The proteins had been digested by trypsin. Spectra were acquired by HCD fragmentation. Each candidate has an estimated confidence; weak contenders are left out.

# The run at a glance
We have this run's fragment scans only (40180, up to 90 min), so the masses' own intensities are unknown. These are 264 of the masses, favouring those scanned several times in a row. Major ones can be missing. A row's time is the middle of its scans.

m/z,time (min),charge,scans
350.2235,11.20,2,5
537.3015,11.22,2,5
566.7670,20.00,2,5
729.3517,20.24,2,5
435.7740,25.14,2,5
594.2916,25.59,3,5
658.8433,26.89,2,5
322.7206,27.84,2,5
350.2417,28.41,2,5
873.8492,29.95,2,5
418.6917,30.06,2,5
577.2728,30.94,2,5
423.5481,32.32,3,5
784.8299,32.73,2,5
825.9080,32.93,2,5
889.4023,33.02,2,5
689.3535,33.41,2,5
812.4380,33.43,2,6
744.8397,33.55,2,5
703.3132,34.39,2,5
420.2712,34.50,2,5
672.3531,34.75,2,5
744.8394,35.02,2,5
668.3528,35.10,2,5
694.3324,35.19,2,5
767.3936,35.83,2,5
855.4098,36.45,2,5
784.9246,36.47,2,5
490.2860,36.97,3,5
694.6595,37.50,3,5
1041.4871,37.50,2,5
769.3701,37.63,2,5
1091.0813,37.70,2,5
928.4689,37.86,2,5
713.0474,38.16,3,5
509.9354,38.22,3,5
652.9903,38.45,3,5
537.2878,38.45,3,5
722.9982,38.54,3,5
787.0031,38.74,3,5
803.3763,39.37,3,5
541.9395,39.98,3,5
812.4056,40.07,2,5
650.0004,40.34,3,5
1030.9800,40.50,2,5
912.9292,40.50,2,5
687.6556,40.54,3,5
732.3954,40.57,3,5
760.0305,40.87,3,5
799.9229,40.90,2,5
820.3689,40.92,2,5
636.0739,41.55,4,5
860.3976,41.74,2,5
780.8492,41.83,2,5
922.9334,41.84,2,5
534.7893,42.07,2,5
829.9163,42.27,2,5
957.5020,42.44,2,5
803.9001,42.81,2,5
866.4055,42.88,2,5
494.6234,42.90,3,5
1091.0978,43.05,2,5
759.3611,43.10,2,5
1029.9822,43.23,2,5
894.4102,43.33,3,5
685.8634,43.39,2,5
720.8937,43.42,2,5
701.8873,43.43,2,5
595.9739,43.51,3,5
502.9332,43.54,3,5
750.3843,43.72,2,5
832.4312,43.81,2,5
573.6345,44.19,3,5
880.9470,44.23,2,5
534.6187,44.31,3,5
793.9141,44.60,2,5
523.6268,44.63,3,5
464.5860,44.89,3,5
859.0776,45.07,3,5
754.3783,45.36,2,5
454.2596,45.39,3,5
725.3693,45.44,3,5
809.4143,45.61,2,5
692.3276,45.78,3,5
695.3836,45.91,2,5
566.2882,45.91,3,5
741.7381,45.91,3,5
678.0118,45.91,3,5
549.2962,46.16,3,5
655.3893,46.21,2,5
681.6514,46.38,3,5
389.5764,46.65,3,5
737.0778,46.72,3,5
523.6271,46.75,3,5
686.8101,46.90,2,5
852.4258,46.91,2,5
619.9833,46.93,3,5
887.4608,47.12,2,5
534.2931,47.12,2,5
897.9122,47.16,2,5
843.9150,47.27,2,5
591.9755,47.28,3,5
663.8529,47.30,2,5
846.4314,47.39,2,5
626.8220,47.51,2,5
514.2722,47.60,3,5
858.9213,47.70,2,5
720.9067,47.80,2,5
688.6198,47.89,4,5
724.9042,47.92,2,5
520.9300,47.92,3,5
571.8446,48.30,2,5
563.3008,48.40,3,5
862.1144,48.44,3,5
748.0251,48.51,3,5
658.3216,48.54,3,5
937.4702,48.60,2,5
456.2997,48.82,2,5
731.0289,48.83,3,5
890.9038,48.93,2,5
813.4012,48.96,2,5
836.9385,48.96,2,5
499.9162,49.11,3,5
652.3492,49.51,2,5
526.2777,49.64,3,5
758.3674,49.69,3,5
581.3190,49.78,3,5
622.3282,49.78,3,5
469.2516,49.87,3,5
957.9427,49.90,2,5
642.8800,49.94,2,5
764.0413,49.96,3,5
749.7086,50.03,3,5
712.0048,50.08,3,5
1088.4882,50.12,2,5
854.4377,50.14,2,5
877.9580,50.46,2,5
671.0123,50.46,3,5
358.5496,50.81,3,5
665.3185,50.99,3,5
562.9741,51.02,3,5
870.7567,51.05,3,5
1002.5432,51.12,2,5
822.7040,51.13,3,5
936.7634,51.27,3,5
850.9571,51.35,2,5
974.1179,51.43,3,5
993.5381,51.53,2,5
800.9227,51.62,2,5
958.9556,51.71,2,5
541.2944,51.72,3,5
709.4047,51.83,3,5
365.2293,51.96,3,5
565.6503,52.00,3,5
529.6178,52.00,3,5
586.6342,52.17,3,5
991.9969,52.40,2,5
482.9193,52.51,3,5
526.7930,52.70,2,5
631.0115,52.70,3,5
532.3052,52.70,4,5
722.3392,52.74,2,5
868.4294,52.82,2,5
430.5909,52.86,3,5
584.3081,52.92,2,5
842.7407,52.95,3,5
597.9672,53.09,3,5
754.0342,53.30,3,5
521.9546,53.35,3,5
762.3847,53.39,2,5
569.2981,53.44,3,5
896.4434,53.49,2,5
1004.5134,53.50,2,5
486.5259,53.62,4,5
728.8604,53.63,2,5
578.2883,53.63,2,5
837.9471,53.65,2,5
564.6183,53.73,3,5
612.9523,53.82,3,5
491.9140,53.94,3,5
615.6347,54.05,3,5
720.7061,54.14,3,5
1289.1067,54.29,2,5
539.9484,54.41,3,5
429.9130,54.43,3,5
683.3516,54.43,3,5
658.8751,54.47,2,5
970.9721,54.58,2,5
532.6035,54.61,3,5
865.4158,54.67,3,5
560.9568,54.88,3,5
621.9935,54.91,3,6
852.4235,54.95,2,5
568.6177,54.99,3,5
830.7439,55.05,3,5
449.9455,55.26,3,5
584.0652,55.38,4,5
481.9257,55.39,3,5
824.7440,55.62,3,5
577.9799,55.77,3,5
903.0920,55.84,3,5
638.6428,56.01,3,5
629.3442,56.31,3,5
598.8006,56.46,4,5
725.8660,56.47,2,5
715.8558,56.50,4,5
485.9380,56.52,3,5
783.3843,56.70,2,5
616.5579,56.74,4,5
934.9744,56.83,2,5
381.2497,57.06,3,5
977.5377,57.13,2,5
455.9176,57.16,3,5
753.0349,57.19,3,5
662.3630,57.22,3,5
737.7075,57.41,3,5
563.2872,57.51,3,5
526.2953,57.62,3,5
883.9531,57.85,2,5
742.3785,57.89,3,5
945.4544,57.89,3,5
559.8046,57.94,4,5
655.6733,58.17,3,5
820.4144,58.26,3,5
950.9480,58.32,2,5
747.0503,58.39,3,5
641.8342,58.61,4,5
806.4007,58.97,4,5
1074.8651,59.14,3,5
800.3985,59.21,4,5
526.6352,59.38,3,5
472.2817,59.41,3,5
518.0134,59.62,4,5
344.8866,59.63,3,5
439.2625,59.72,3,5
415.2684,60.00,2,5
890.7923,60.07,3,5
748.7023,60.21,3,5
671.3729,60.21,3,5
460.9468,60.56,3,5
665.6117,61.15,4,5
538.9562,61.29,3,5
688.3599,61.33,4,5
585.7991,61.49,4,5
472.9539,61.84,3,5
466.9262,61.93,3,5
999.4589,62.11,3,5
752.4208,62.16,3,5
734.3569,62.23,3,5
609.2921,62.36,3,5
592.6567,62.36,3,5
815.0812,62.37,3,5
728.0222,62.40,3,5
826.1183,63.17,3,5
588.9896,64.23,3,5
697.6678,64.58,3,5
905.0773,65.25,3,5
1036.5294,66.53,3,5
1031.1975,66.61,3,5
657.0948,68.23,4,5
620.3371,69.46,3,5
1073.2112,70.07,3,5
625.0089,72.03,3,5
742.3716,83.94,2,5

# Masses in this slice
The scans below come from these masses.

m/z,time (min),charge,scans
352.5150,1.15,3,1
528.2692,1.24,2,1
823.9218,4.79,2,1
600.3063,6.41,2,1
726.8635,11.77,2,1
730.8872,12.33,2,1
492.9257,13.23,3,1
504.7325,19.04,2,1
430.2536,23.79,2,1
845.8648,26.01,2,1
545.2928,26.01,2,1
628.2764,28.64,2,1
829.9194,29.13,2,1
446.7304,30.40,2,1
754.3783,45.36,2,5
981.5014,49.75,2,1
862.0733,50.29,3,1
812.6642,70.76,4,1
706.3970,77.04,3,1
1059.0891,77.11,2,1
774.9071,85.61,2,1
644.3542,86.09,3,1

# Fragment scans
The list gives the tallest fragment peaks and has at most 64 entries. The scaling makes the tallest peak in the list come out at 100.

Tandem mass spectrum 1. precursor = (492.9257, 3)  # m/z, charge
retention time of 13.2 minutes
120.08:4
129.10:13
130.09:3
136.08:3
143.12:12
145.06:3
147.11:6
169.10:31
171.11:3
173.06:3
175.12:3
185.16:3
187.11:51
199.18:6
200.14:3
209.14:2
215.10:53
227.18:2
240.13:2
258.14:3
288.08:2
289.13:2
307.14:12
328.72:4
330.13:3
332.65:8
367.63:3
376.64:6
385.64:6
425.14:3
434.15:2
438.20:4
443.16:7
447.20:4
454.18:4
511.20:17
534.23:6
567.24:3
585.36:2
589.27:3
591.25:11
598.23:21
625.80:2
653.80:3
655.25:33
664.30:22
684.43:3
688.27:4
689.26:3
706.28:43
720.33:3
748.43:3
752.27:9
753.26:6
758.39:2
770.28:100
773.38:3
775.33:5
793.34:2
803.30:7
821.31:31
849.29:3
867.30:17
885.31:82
Peaks accounted for:
| m/z | ion |
|---|---|
| 664.30 | y5 |
| 129.10 | y1-H2O |
| 332.65 | y5++ |
| 147.11 | y1 |
| 199.18 | a2 |
| 775.33 | y6-H2O |
| 438.20 | y3 |
| 258.14 | y2-NH3 |
| 567.24 | y4 |
| 130.09 | y1-NH3 |
| 684.43 | b6 |
| 793.34 | y6 |
| 585.36 | b5 |
| 625.80 | y10++ |
| 227.18 | b2 |
Plausible peptides:
* ILKETVEPEM(+31.99)QK | 40%
* anything else | 60%

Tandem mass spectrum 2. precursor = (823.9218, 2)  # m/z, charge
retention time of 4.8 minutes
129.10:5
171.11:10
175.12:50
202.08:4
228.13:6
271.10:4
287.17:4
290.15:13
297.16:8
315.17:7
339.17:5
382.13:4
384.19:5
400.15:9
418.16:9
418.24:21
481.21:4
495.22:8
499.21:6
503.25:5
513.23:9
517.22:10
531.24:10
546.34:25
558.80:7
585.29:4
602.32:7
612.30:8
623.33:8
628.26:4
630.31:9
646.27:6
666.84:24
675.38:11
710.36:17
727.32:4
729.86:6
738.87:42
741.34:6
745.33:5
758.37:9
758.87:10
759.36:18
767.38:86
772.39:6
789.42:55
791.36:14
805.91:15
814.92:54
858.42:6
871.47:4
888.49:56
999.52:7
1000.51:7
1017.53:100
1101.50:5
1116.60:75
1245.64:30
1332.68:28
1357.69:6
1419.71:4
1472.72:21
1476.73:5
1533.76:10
Peaks accounted for:
| m/z | ion |
|---|---|
| 1017.53 | y8 |
| 767.38 | y14++ |
| 1116.60 | y9 |
| 888.49 | y7 |
| 789.42 | y6 |
| 814.92 | precursor-H2O++ |
| 175.12 | y1 |
| 738.87 | y13++ |
| 1245.64 | y10 |
| 1332.68 | y11 |
| 546.34 | y4 |
| 666.84 | y11++ |
| 1472.72 | b14 |
| 418.24 | y3 |
| 759.36 | b8 |
| 710.36 | y12++ |
| 290.15 | y2 |
| 675.38 | y5 |
| 1533.76 | y14 |
| 531.24 | b6 |
| 758.87 | y14-NH3++ |
| 171.11 | b2 |
| 630.31 | b7 |
| 513.23 | b6-H2O |
| 758.37 | y14-H2O++ |
| 612.30 | b7-H2O |
| 623.33 | y10++ |
| 297.16 | b4-H2O |
| 602.32 | a7 |
| 315.17 | b4 |
| 558.80 | y9++ |
| 999.52 | y8-H2O |
| 1000.51 | y8-NH3 |
| 228.13 | b3 |
| 1357.69 | b13 |
| 729.86 | y13-H2O++ |
| 741.34 | b8-H2O |
| 858.42 | b9 |
| 772.39 | y6-NH3 |
| 1476.73 | y13 |
| 503.25 | a6 |
| 1101.50 | b11 |
| 384.19 | b5-H2O |
| 287.17 | a4 |
| 1419.71 | y12 |
| 871.47 | y7-NH3 |
| 202.08 | GGS internal |
Plausible peptides:
* IGGSSEVEVNEKKDR | 99%

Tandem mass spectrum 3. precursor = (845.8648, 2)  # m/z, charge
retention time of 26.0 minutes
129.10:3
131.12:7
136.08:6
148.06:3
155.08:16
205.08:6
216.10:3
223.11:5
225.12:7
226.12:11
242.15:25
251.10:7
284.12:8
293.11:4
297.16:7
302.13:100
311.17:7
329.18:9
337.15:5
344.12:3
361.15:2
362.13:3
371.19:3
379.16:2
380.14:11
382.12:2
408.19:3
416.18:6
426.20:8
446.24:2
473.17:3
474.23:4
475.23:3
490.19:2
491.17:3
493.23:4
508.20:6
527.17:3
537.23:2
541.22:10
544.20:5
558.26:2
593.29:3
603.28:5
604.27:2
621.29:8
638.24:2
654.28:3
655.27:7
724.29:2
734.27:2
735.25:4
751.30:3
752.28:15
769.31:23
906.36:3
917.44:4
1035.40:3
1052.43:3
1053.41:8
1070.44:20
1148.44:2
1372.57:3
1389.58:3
Peaks accounted for:
| m/z | ion |
|---|---|
| 302.13 | y3 |
| 242.15 | b2 |
| 1070.44 | y10 |
| 155.08 | PG internal |
| 380.14 | SYE internal |
| 226.12 | PQ internal |
| 541.22 | PQAED internal |
| 329.18 | b3 |
| 284.12 | y3-H2O |
| 621.29 | b5 |
| 1053.41 | y10-NH3 |
| 426.20 | EPQA internal |
| 297.16 | PQA internal |
| 655.27 | PQAEDN internal |
| 311.17 | b3-H2O |
| 251.10 | SY internal |
| 225.12 | b2-NH3 |
| 136.08 | imm. Y |
| 508.20 | QSYE internal |
| 416.18 | y4 |
| 205.08 | y2 |
| 223.11 | SY-CO internal |
| 603.28 | b5-H2O |
| 293.11 | YE internal |
| 917.44 | b8 |
| 474.23 | b4-H2O |
| 1389.58 | b12 |
| 362.13 | SYE-H2O internal |
| 473.17 | EDNN internal |
| 216.10 | QS internal |
| 344.12 | DNN internal |
| 1052.43 | y10-H2O |
| 593.29 | a5 |
| 1372.57 | b12-NH3 |
| 148.06 | y1 |
| 379.16 | QSY internal |
| 361.15 | QSY-H2O internal |
Plausible peptides:
* LQSYEPQAEDNNPGE | 99%

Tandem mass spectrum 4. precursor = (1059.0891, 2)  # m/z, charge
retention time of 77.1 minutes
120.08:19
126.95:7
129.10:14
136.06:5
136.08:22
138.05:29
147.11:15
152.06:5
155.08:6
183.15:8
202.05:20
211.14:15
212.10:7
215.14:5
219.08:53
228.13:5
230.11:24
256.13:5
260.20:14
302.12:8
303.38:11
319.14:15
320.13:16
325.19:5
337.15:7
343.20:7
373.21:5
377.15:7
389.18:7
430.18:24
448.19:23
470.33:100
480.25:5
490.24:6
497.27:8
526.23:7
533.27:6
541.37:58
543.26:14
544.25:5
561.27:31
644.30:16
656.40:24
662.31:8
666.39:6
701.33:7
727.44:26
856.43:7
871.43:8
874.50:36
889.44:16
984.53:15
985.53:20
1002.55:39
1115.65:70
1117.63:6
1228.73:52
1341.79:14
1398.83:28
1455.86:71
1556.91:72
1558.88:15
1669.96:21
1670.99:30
Peaks accounted for:
| m/z | ion |
|---|---|
| 470.33 | y4 |
| 1556.91 | y15 |
| 1455.86 | y14 |
| 1115.65 | y10 |
| 541.37 | y5 |
| 219.08 | b2 |
| 1228.73 | y11 |
| 1002.55 | y9 |
| 874.50 | y8 |
| 561.27 | b5 |
| 1398.83 | y13 |
| 727.44 | y7 |
| 656.40 | y6 |
| 230.11 | TQ internal |
| 430.18 | b4-H2O |
| 448.19 | b4 |
| 1669.96 | y16 |
| 985.53 | y9-NH3 |
| 120.08 | imm. F |
| 889.44 | b9 |
| 644.30 | b6-H2O |
| 320.13 | b3 |
| 147.11 | y1 |
| 211.14 | PL internal |
| 984.53 | b10-H2O |
| 1341.79 | y12 |
| 260.20 | y2 |
| 129.10 | y1-H2O |
| 543.26 | b5-H2O |
| 662.31 | b6 |
| 183.15 | PL-CO internal |
| 302.12 | b3-H2O |
| 871.43 | b9-H2O |
| 497.27 | b5-CH4SO |
| 701.33 | b7-H2O |
| 377.15 | M(+15.99)TQ internal |
| 212.10 | TQ-H2O internal |
| 343.20 | TQL internal |
| 490.24 | M(+15.99)TQL internal |
| 155.08 | b2-CH4SO |
| 256.13 | b3-CH4SO |
| 325.19 | TQL-H2O internal |
| 544.25 | b5-NH3 |
| 215.14 | LT internal |
| 228.13 | GGL internal |
Plausible peptides:
* AM(+15.99)TQLTGGLLLQFADAPLLK | 99%

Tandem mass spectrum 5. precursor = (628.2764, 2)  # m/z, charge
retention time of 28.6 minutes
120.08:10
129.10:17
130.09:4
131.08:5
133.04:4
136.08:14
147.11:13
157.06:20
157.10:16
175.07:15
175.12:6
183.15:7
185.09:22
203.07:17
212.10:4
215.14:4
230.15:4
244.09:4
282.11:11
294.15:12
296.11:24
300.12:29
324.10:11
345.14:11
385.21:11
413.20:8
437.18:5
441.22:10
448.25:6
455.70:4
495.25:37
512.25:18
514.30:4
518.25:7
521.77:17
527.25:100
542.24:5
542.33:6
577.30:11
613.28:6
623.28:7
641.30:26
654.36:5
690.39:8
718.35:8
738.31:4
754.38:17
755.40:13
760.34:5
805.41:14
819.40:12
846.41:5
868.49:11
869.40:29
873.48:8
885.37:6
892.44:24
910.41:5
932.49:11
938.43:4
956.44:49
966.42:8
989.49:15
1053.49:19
Peaks accounted for:
| m/z | ion |
|---|---|
| 527.25 | y9++ |
| 956.44 | y8 |
| 495.25 | y9-CH4SO++ |
| 869.40 | y7 |
| 300.12 | b3 |
| 641.30 | y5 |
| 892.44 | y8-CH4SO |
| 185.09 | PS internal |
| 1053.49 | y9 |
| 512.25 | y4 |
| 129.10 | y1-H2O |
| 754.38 | y6 |
| 203.07 | b2 |
| 157.10 | PS-CO internal |
| 175.07 | a2 |
| 989.49 | y9-CH4SO |
| 805.41 | y7-CH4SO |
| 147.11 | y1 |
| 294.15 | y2 |
| 282.11 | b3-H2O |
| 577.30 | y5-CH4SO |
| 441.22 | y3 |
| 120.08 | imm. F |
| 413.20 | PSDI internal |
| 690.39 | y6-CH4SO |
| 518.25 | y9-H2O++ |
| 623.28 | y5-H2O |
| 448.25 | y4-CH4SO |
| 613.28 | PSDIEA internal |
| 542.24 | PSDIE internal |
| 130.09 | y1-NH3 |
| 938.43 | y8-H2O |
| 230.15 | y2-CH4SO |
Plausible peptides:
* SDPSDIEAFM(+15.99)K | 99%

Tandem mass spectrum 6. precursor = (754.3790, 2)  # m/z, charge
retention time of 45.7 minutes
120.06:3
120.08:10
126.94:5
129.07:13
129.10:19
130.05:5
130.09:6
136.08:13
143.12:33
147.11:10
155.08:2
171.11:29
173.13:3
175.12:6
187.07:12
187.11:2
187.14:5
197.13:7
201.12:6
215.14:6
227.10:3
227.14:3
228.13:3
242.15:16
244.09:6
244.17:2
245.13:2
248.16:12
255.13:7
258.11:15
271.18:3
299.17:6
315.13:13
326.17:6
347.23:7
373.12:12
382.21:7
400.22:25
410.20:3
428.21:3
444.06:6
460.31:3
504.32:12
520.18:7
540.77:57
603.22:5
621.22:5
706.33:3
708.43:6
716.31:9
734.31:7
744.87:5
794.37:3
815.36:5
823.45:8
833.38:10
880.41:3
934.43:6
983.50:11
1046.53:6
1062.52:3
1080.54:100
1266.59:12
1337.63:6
Peaks accounted for:
| m/z | ion |
|---|---|
| 1080.54 | y9 |
| 540.77 | y9++ |
| 143.12 | a2 |
| 171.11 | b2 |
| 400.22 | a5 |
| 129.10 | y1-H2O |
| 242.15 | b3 |
| 258.11 | AGE internal |
| 129.07 | AG internal |
| 187.07 | GE internal |
| 1266.59 | y11 |
| 373.12 | PC(+57.02)D internal |
| 248.16 | y2 |
| 983.50 | y8 |
| 120.08 | imm. F |
| 147.11 | y1 |
| 823.45 | y7 |
| 734.31 | PC(+57.02)DFTI internal |
| 347.23 | y3 |
| 520.18 | PC(+57.02)DF internal |
| 197.13 | TI-H2O internal |
| 130.09 | y1-NH3 |
| 299.17 | b4 |
| 708.43 | y6 |
| 215.14 | TI internal |
| 1337.63 | y12 |
| 201.12 | VT internal |
| 187.14 | TI-CO internal |
| 460.31 | y4 |
| 428.21 | b5 |
| 173.13 | VT-CO internal |
| 271.18 | a4 |
| 1062.52 | y9-H2O |
| 410.20 | b5-H2O |
| 227.10 | EP internal |
Plausible peptides:
* GIAGEPC(+57.02)DFTIVTK | 99%

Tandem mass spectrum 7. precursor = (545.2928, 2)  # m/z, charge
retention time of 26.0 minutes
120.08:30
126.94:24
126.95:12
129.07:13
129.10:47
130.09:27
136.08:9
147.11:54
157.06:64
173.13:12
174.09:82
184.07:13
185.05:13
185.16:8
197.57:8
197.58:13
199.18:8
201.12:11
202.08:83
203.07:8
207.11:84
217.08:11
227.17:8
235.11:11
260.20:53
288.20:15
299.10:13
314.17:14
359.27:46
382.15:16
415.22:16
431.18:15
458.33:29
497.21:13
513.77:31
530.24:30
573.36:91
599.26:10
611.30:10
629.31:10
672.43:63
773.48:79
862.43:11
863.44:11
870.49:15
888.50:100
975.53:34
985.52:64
Peaks accounted for:
| m/z | ion |
|---|---|
| 888.50 | y8 |
| 573.36 | y5 |
| 202.08 | b2 |
| 174.09 | a2 |
| 773.48 | y7 |
| 672.43 | y6 |
| 147.11 | y1 |
| 260.20 | y2 |
| 129.10 | y1-H2O |
| 359.27 | y3 |
| 975.53 | y9 |
| 458.33 | y4 |
| 130.09 | y1-NH3 |
| 415.22 | TVDV internal |
| 870.49 | y8-H2O |
| 431.18 | DTVD internal |
| 314.17 | VDV internal |
| 185.05 | b2-NH3 |
| 184.07 | b2-H2O |
| 299.10 | b3-H2O |
| 173.13 | TV-CO internal |
| 217.08 | DT internal |
| 201.12 | TV internal |
| 203.07 | SD internal |
Plausible peptides:
* NSDTVDVVIK | 99%

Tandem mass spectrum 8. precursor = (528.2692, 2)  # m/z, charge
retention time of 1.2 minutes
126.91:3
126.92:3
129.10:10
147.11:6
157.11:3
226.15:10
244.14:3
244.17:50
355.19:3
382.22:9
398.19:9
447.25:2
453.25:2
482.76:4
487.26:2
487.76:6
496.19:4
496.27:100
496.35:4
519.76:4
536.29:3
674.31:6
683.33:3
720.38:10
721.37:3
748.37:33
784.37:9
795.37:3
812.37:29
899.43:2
Peaks accounted for:
| m/z | ion |
|---|---|
| 496.27 | precursor-CH4SO++ |
| 244.17 | y2 |
| 748.37 | b8-CH4SO |
| 812.37 | b8 |
| 129.10 | y1-H2O |
| 226.15 | y2-H2O |
| 382.22 | b4 |
| 784.37 | a8 |
| 147.11 | y1 |
| 674.31 | y6 |
| 519.76 | precursor-NH3++ |
| 683.33 | b7 |
| 536.29 | b6 |
| 355.19 | y3-H2O |
| 899.43 | y9 |
Plausible peptides:
* RGPAPGM(+15.99)EPK | 99%

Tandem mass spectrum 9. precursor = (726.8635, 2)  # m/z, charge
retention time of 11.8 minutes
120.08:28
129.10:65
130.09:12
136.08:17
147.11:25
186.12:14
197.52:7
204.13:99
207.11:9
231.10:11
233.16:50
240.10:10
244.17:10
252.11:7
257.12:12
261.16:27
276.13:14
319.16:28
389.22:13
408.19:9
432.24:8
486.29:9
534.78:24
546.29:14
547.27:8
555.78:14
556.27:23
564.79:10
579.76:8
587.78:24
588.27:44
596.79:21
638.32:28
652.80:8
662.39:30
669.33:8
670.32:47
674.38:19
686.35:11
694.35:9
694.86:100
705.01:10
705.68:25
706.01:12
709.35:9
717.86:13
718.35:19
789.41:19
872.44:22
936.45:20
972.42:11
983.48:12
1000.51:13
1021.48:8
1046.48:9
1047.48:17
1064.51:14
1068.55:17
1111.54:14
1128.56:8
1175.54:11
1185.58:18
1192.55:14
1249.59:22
Peaks accounted for:
| m/z | ion |
|---|---|
| 694.86 | precursor-CH4SO++ |
| 204.13 | y2 |
| 129.10 | y1-H2O |
| 233.16 | a2 |
| 670.32 | y11++ |
| 588.27 | y10-NH3++ |
| 120.08 | imm. F |
| 319.16 | y3 |
| 638.32 | y11-CH4SO++ |
| 261.16 | b2 |
| 147.11 | y1 |
| 587.78 | y10-H2O++ |
| 872.44 | y8-CH4SO |
| 1249.59 | b10 |
| 596.79 | y10++ |
| 936.45 | y8 |
| 718.35 | precursor-NH3++ |
| 789.41 | y7 |
| 674.38 | y6 |
| 1185.58 | b10-CH4SO |
| 1047.48 | y9-NH3 |
| 276.13 | FQ internal |
| 1192.55 | y10 |
| 186.12 | y2-H2O |
| 1064.51 | y9 |
| 546.29 | y5 |
| 389.22 | b3 |
| 1000.51 | y9-CH4SO |
| 717.86 | precursor-H2O++ |
| 130.09 | y1-NH3 |
| 257.12 | QQ internal |
| 1175.54 | y10-NH3 |
| 564.79 | y10-CH4SO++ |
| 1046.48 | y9-H2O |
| 1021.48 | b8 |
| 1128.56 | y10-CH4SO |
| 432.24 | y4 |
Plausible peptides:
* IFQQM(+15.99)DKNLDGK | 99%

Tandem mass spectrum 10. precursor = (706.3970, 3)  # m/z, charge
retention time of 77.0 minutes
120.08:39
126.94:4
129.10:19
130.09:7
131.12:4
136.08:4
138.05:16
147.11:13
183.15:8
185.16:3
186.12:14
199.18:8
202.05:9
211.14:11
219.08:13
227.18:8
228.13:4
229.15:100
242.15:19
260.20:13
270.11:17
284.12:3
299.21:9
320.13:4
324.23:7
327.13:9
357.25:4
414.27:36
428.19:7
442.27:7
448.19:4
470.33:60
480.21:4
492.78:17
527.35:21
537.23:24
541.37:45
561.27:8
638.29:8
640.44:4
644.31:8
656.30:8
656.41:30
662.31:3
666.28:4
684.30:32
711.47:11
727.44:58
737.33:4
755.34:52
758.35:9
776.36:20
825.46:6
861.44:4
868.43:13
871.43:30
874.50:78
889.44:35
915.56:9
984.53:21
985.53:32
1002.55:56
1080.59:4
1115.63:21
Same neutral mass as scan 4, in a different charge state and at about the same time. Shared peaks include that scan's b6, b9, y1, y2, y4, y5, y7 and y8.
Peaks accounted for:
| m/z | ion |
|---|---|
| 874.50 | y8 |
| 470.33 | y4 |
| 727.44 | y7 |
| 541.37 | y5 |
| 120.08 | imm. F |
| 889.44 | b9 |
| 985.53 | y9-NH3 |
| 871.43 | b9-H2O |
| 984.53 | b10-H2O |
| 776.36 | b8 |
| 129.10 | y1-H2O |
| 242.15 | QL internal |
| 492.78 | y9-H2O++ |
| 219.08 | b2 |
| 260.20 | y2 |
| 147.11 | y1 |
| 211.14 | PL internal |
| 758.35 | b8-H2O |
| 561.27 | b5 |
| 183.15 | PL-CO internal |
| 644.31 | b6-H2O |
| 199.18 | LL-CO internal |
| 227.18 | LL internal |
| 130.09 | y1-NH3 |
| 324.23 | PLL internal |
| 228.13 | GGL internal |
| 448.19 | b4 |
| 320.13 | b3 |
| 861.44 | a9 |
| 284.12 | DAP internal |
| 662.31 | b6 |
Plausible peptides:
* AM(+15.99)TQLTGGLLLQFADAPLLK | 99%

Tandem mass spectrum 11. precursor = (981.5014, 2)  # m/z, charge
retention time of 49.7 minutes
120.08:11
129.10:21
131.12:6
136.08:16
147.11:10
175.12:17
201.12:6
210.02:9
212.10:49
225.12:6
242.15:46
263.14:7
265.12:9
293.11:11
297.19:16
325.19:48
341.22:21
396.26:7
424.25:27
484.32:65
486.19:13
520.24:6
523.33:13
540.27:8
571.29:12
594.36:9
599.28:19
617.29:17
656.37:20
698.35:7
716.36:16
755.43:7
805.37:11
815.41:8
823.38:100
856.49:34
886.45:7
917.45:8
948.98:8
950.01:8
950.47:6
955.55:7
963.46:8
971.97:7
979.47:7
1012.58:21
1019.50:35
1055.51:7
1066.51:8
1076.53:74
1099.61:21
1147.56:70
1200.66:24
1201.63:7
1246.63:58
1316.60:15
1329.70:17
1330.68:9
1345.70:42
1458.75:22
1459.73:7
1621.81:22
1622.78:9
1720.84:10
Peaks accounted for:
| m/z | ion |
|---|---|
| 823.38 | y7 |
| 1076.53 | y10 |
| 1147.56 | y11 |
| 1246.63 | y12 |
| 212.10 | PN internal |
| 325.19 | PNI internal |
| 1345.70 | y13 |
| 1019.50 | y9 |
| 424.25 | PNIV internal |
| 129.10 | y1-H2O |
| 599.28 | b5-H2O |
| 617.29 | b5 |
| 136.08 | imm. Y |
| 716.36 | b6 |
| 486.19 | b4-H2O |
| 523.33 | PNIVV internal |
| 293.11 | b2 |
| 805.37 | y7-H2O |
| 147.11 | y1 |
| 265.12 | a2 |
| 594.36 | PNIVVA internal |
| 540.27 | y4 |
| 698.35 | b6-H2O |
Plausible peptides:
* EYPNIVVAGPVPGETYEK | 99%

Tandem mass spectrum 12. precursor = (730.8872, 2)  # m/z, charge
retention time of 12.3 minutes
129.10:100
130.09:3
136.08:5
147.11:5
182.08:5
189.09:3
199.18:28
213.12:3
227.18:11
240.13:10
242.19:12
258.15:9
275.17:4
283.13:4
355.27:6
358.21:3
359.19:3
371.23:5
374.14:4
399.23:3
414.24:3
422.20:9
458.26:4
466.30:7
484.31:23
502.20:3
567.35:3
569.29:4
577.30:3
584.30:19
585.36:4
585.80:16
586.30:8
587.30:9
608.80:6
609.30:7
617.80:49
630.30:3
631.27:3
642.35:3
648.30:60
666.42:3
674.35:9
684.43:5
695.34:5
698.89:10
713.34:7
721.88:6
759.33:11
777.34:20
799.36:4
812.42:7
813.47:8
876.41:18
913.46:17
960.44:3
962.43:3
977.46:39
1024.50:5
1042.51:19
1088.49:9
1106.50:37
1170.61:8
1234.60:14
Peaks accounted for:
| m/z | ion |
|---|---|
| 129.10 | y1-H2O |
| 648.30 | y5 |
| 617.80 | y10++ |
| 977.46 | y8 |
| 1106.50 | y9 |
| 199.18 | a2 |
| 484.31 | b4 |
| 777.34 | y6 |
| 584.30 | y5-CH4SO |
| 1042.51 | y9-CH4SO |
| 876.41 | y7 |
| 913.46 | y8-CH4SO |
| 585.80 | y10-CH4SO++ |
| 1234.60 | y10 |
| 242.19 | LK internal |
| 759.33 | y6-H2O |
| 227.18 | b2 |
| 698.89 | precursor-CH4SO++ |
| 674.35 | y11++ |
| 422.20 | y3 |
| 1088.49 | y9-H2O |
| 258.15 | y2-NH3 |
| 1170.61 | y10-CH4SO |
| 813.47 | b7 |
| 466.30 | b4-H2O |
| 812.42 | y7-CH4SO |
| 713.34 | y6-CH4SO |
| 609.30 | y10-H2O++ 13C |
| 721.88 | precursor-H2O++ |
| 608.80 | y10-H2O++ |
| 355.27 | b3 |
| 684.43 | b6 |
| 371.23 | LKE internal |
| 147.11 | y1 |
| 275.17 | y2 |
| 374.14 | PEM(+15.99) internal |
| 585.36 | b5 |
| 458.26 | KETV internal |
| 502.20 | PEM(+15.99)Q internal |
| 630.30 | y5-H2O |
| 960.44 | y8-NH3 |
| 130.09 | y1-NH3 |
| 359.19 | KET internal |
| 631.27 | y5-NH3 |
| 666.42 | b6-H2O |
| 567.35 | b5-H2O |
| 642.35 | y11-CH4SO++ |
| 358.21 | y3-CH4SO |
Plausible peptides:
* ILKETVEPEM(+15.99)QK | 99%

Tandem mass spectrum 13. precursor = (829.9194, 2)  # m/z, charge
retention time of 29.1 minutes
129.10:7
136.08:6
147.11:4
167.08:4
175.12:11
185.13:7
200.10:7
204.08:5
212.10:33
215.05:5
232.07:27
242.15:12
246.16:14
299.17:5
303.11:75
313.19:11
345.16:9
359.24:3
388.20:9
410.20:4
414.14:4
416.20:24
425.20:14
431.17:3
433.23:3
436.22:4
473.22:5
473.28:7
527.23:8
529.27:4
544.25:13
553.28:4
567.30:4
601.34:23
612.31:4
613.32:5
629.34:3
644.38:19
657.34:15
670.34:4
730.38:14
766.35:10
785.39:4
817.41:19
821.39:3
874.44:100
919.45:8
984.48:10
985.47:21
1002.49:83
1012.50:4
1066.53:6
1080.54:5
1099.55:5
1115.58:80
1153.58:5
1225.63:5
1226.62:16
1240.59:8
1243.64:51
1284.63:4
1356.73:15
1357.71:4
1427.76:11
Peaks accounted for:
| m/z | ion |
|---|---|
| 874.44 | y9 |
| 1002.49 | y10 |
| 1115.58 | y11 |
| 303.11 | b3 |
| 1243.64 | y12 |
| 232.07 | b2 |
| 416.20 | b4 |
| 601.34 | y6 |
| 985.47 | y10-NH3 |
| 817.41 | y8 |
| 1226.62 | y12-NH3 |
| 1356.73 | y13 |
| 657.34 | b6 |
| 730.38 | y7 |
| 246.16 | y2 |
| 544.25 | b5 |
| 242.15 | LQ internal |
| 313.19 | ALQ internal |
| 175.12 | y1 |
| 1427.76 | y14 |
| 984.48 | y10-H2O |
| 345.16 | C(+57.02)AL internal |
| 388.20 | a4 |
| 527.23 | b5-NH3 |
| 473.28 | y4 |
| 185.13 | AL internal |
| 204.08 | a2 |
| 299.17 | LQG internal |
| 1225.63 | y12-H2O |
| 473.22 | C(+57.02)ALQ internal |
| 613.32 | y12-H2O++ |
| 785.39 | b7 |
| 629.34 | a6 |
| 359.24 | y3 |
Plausible peptides:
* AC(+57.02)ALQLQGSEGANIAR | 99%

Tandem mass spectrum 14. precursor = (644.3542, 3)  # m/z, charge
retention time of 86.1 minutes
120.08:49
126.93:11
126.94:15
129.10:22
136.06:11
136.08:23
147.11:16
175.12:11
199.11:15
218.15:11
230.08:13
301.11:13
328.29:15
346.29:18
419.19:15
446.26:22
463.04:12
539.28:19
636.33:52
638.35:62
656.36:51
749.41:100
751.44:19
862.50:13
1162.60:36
Peaks accounted for:
| m/z | ion |
|---|---|
| 749.41 | y6 |
| 638.35 | y11++ |
| 636.33 | y5 |
| 656.36 | b6 |
| 1162.60 | y10 |
| 129.10 | y1-H2O |
| 446.26 | y4 |
| 751.44 | b7-H2O |
| 539.28 | b5-H2O |
| 147.11 | y1 |
| 230.08 | DN internal |
| 862.50 | y7 |
| 301.11 | ADN internal |
| 218.15 | y2 |
Plausible peptides:
* QLTVDVIADNLLW(+3.99)DLAK | 90%

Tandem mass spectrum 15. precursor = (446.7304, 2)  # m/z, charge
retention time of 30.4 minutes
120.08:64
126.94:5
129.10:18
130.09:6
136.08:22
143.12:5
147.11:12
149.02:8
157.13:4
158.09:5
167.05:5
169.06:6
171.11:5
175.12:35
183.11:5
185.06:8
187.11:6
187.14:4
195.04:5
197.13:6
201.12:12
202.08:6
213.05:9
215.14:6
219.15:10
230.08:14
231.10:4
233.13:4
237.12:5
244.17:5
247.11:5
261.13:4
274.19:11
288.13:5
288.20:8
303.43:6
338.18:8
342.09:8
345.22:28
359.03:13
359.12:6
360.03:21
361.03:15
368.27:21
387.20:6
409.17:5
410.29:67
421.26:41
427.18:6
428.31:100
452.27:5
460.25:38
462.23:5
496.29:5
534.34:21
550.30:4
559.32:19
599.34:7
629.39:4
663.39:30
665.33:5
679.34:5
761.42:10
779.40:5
Peaks accounted for:
| m/z | ion |
|---|---|
| 120.08 | imm. F |
| 421.26 | y3 |
| 175.12 | y1 |
| 663.39 | y5 |
| 534.34 | y4 |
| 230.08 | b2 |
| 274.19 | y2 |
| 213.05 | b2-NH3 |
| 342.09 | b3-NH3 |
| 359.12 | b3 |
| 202.08 | a2 |
| 158.09 | y1-NH3 |
Plausible peptides:
* DNELFVR | 80%
* anything else | 20%

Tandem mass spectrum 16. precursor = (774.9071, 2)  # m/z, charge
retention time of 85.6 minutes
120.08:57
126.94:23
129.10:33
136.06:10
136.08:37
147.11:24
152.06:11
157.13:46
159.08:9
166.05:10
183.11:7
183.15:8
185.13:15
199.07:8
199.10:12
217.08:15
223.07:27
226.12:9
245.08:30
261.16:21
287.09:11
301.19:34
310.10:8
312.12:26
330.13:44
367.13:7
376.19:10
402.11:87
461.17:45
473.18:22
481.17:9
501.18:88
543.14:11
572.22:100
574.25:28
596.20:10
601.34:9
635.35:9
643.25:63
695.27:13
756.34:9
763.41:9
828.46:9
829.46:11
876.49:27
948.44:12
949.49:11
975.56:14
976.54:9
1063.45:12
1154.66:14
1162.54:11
Peaks accounted for:
| m/z | ion |
|---|---|
| 120.08 | imm. F |
| 461.17 | b4 |
| 330.13 | b3 |
| 129.10 | y1-H2O |
| 574.25 | b5 |
| 876.49 | y8 |
| 312.12 | b3-H2O |
| 147.11 | y1 |
| 261.16 | y3 |
| 975.56 | y9 |
| 635.35 | y6 |
| 763.41 | y7 |
Plausible peptides:
* (+42.01)-ASEMLVLQNFIGGK | 99%

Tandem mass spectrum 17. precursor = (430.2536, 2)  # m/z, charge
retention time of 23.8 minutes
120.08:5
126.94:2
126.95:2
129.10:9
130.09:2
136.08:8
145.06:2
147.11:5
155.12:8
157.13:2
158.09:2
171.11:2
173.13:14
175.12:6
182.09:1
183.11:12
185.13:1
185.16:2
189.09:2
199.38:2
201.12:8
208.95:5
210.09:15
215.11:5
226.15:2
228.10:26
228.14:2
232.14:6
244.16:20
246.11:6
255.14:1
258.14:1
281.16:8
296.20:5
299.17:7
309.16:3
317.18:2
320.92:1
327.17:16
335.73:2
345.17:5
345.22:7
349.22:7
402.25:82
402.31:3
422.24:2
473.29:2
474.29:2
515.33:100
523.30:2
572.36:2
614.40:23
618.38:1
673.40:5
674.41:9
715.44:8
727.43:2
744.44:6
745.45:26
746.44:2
Peaks accounted for:
| m/z | ion |
|---|---|
| 515.33 | y5 |
| 402.25 | y4 |
| 228.10 | b3-H2O |
| 614.40 | y6 |
| 327.17 | b4-H2O |
| 173.13 | TV-CO internal |
| 183.11 | TV-H2O internal |
| 201.12 | TV internal |
| 715.44 | y7 |
| 345.22 | y3 |
| 349.22 | y7-H2O++ |
| 175.12 | y1 |
| 246.11 | b3 |
| 232.14 | y2 |
| 345.17 | b4 |
| 215.11 | y2-NH3 |
| 228.14 | GIG internal |
| 145.06 | b2 |
| 317.18 | a4 |
| 171.11 | LG internal |
| 158.09 | y1-NH3 |
| 189.09 | ST internal |
Plausible peptides:
* GSTVLGIGR | 99%

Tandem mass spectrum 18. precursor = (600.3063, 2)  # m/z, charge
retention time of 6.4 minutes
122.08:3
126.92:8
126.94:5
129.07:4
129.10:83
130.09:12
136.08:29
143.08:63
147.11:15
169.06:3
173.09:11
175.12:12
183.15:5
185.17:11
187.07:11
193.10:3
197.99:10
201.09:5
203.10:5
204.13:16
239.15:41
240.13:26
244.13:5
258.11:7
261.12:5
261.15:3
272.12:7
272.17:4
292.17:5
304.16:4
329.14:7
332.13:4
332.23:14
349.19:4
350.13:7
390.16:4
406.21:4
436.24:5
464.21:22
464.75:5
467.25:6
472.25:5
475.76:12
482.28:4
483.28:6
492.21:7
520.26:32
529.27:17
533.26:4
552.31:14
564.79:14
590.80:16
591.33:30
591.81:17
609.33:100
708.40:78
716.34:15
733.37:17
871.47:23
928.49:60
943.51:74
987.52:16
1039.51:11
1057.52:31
Peaks accounted for:
| m/z | ion |
|---|---|
| 609.33 | y6 |
| 129.10 | y1-H2O |
| 708.40 | y7 |
| 143.08 | b2 |
| 928.49 | y9 |
| 520.26 | y10-H2O++ |
| 1057.52 | y10 |
| 136.08 | imm. Y |
| 871.47 | y8 |
| 464.21 | a5 |
| 529.27 | y10++ |
| 204.13 | y2 |
| 147.11 | y1 |
| 564.79 | y11++ |
| 332.23 | y3 |
| 552.31 | y5 |
| 130.09 | y1-NH3 |
| 1039.51 | y10-H2O |
| 173.09 | AE-CO internal |
| 187.07 | EG internal |
| 258.11 | AEG internal |
| 329.14 | b4 |
| 272.12 | b3 |
| 350.13 | EGY internal |
| 492.21 | b5 |
| 436.24 | y8++ |
| 201.09 | AE internal |
| 292.17 | YK internal |
| 464.75 | y9++ |
| 244.13 | a3 |
| 332.13 | EGY-H2O internal |
| 349.19 | GYK internal |
| 169.06 | EG-H2O internal |
Plausible peptides:
* AAEGYVGGYKGK | 99%

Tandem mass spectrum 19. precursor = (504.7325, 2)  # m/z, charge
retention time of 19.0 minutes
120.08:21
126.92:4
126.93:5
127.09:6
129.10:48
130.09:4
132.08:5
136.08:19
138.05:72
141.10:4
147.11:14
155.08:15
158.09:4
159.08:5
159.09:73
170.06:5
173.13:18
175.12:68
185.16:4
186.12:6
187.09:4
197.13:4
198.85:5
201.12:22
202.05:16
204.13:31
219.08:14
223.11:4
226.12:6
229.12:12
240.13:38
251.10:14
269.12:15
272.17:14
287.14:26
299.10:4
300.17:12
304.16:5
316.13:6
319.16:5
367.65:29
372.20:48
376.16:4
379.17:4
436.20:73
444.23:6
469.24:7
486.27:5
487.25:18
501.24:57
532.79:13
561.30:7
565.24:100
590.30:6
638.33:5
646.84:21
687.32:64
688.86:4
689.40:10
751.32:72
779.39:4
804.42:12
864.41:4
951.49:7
Peaks accounted for:
| m/z | ion |
|---|---|
| 565.24 | y5 |
| 436.20 | y4 |
| 159.09 | imm. W |
| 751.32 | y6 |
| 175.12 | y1 |
| 687.32 | b7 |
| 501.24 | y5-CH4SO |
| 372.20 | y4-CH4SO |
| 240.13 | b3-H2O |
| 367.65 | y6-NH3++ |
| 201.12 | SL internal |
| 173.13 | SL-CO internal |
| 272.17 | LW-CO internal |
| 300.17 | LW internal |
| 444.23 | b4 |
| 316.13 | WE internal |
| 376.16 | y6++ |
| 379.17 | y3 |
| 158.09 | y1-NH3 |
| 864.41 | y7 |
Plausible peptides:
* GSLWEGGM(+15.99)R | 99%

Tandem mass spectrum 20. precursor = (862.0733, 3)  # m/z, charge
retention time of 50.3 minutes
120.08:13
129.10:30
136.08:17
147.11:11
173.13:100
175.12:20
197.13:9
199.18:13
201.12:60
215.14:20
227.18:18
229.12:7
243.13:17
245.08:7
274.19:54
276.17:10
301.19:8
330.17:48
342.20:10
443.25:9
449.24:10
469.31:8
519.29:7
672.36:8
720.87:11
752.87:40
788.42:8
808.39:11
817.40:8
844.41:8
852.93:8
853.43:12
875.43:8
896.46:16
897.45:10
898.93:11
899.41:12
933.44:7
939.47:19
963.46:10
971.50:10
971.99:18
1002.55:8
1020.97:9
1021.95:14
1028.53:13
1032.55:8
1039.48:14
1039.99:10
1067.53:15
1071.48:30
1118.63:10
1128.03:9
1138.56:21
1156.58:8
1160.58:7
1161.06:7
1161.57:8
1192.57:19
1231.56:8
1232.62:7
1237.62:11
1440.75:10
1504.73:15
Peaks accounted for:
| m/z | ion |
|---|---|
| 173.13 | a2 |
| 201.12 | b2 |
| 274.19 | y2 |
| 330.17 | b3 |
| 752.87 | y13++ |
| 1071.48 | y18++ |
| 215.14 | IT internal |
| 175.12 | y1 |
| 136.08 | imm. Y |
| 243.13 | EI internal |
| 1504.73 | y13 |
| 1039.48 | b18-NH3++ |
| 808.39 | y14-H2O++ |
| 898.93 | y15++ |
| 963.46 | y16++ |
| 1440.75 | y13-CH4SO |
| 342.20 | VEI internal |
| 443.25 | b4 |
| 197.13 | IT-H2O internal |
| 1128.03 | y19++ |
| 1020.97 | y17++ |
| 817.40 | y14++ |
| 1002.55 | y9 |
| 245.08 | DE internal |
| 229.12 | VE internal |
Plausible peptides:
* TVEITDEYEPM(+15.99)EEGLDKVTDVR | 99%

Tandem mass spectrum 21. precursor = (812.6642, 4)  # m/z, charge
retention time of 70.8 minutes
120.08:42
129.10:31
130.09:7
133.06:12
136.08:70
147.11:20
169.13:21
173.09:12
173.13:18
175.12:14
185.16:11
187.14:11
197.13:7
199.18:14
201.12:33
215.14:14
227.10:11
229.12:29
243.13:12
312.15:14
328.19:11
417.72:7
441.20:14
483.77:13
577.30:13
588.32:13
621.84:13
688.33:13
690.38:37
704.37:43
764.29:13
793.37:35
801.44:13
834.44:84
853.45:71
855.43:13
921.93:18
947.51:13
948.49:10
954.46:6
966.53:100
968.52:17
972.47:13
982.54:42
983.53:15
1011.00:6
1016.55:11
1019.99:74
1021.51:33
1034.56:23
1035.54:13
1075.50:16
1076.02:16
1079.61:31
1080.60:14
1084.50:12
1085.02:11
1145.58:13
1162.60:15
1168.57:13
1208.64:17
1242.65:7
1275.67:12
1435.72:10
Peaks accounted for:
| m/z | ion |
|---|---|
| 966.53 | b8 |
| 834.44 | y7 |
| 1019.99 | y17++ |
| 853.45 | b7 |
| 136.08 | imm. Y |
| 120.08 | imm. F |
| 690.38 | b6 |
| 201.12 | SL internal |
| 129.10 | y1-H2O |
| 1079.61 | b9 |
| 229.12 | EV internal |
| 1034.56 | y9 |
| 169.13 | PV-CO internal |
| 147.11 | y1 |
| 173.13 | SL-CO internal |
| 921.93 | y15++ |
| 1208.64 | b10 |
| 1076.02 | y18-NH3++ |
| 1075.50 | y18-H2O++ |
| 1162.60 | y10 |
| 215.14 | IE-CO internal |
| 441.20 | EPVD internal |
| 312.15 | PVD internal |
| 1145.58 | y10-NH3 |
| 947.51 | y8 |
| 764.29 | PVDEYC(+57.02) internal |
| 855.43 | y14-H2O++ |
| 688.33 | PEFEGK internal |
| 483.77 | b8++ |
| 577.30 | b5 |
| 1275.67 | y11 |
| 1084.50 | y18++ |
| 243.13 | IE internal |
| 227.10 | EP internal |
| 1016.55 | y9-H2O |
| 1435.72 | y12 |
| 197.13 | PV internal |
| 130.09 | y1-NH3 |
| 417.72 | y7++ |
| 1011.00 | y17-H2O++ |
Plausible peptides:
* KGYEVLYLIEPVDEYC(+57.02)IQSLPEFEGKK isolated at M+1 | 99%

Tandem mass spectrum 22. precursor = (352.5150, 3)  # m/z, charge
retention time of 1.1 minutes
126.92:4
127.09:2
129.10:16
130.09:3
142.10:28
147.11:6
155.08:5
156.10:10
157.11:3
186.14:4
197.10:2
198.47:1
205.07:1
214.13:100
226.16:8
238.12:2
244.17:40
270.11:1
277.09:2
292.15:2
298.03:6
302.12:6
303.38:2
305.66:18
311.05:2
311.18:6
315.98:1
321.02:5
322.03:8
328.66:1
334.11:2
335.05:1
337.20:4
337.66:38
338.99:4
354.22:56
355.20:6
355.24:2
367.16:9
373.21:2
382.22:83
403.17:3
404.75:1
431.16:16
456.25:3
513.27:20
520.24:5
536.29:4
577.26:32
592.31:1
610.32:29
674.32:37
The same neutral mass as scan 8, at another charge and at about the same time. Shared peaks include that scan's b4, b6, y1, y2 and y6.
Peaks accounted for:
| m/z | ion |
|---|---|
| 214.13 | b2 |
| 382.22 | b4 |
| 354.22 | a4 |
| 244.17 | y2 |
| 337.66 | y6++ |
| 674.32 | y6 |
| 577.26 | y5 |
| 610.32 | y6-CH4SO |
| 513.27 | y5-CH4SO |
| 305.66 | y6-CH4SO++ |
| 129.10 | y1-H2O |
| 431.16 | PGM(+15.99)E internal |
| 156.10 | b3++ |
| 226.16 | y2-H2O |
| 147.11 | y1 |
| 355.20 | y3-H2O |
| 311.18 | b3 |
| 302.12 | PGM(+15.99) internal |
| 520.24 | y4 |
| 155.08 | GP internal |
| 536.29 | b6 |
| 186.14 | a2 |
| 130.09 | y1-NH3 |
| 456.25 | y4-CH4SO |
| 197.10 | b2-NH3 |
| 277.09 | M(+15.99)E internal |
| 334.11 | GM(+15.99)E internal |
| 127.09 | GP-CO internal |
| 373.21 | y3 |
| 328.66 | y6-H2O++ |
| 205.07 | GM(+15.99) internal |
Plausible peptides:
* RGPAPGM(+15.99)EPK | 99%

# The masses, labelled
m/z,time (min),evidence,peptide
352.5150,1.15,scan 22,RGPAPGM(+15.99)EPK
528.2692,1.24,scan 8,RGPAPGM(+15.99)EPK
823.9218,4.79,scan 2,IGGSSEVEVNEKKDR
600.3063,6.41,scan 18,AAEGYVGGYKGK
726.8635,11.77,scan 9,IFQQM(+15.99)DKNLDGK
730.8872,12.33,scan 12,ILKETVEPEM(+15.99)QK
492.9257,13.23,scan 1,ILKETVEPEM(+31.99)QK (only a guess)
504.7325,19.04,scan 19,GSLWEGGM(+15.99)R
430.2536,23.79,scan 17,GSTVLGIGR
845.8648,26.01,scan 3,LQSYEPQAEDNNPGE
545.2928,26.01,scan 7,NSDTVDVVIK
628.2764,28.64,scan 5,SDPSDIEAFM(+15.99)K
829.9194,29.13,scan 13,AC(+57.02)ALQLQGSEGANIAR
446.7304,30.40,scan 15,DNELFVR (uncertain)
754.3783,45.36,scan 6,GIAGEPC(+57.02)DFTIVTK
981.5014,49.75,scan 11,EYPNIVVAGPVPGETYEK
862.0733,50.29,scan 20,TVEITDEYEPM(+15.99)EEGLDKVTDVR
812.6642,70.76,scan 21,KGYEVLYLIEPVDEYC(+57.02)IQSLPEFEGKK isolated at M+1
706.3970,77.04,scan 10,AM(+15.99)TQLTGGLLLQFADAPLLK
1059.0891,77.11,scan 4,AM(+15.99)TQLTGGLLLQFADAPLLK
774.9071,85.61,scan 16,(+42.01)-ASEMLVLQNFIGGK
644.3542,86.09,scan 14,QLTVDVIADNLLW(+3.99)DLAK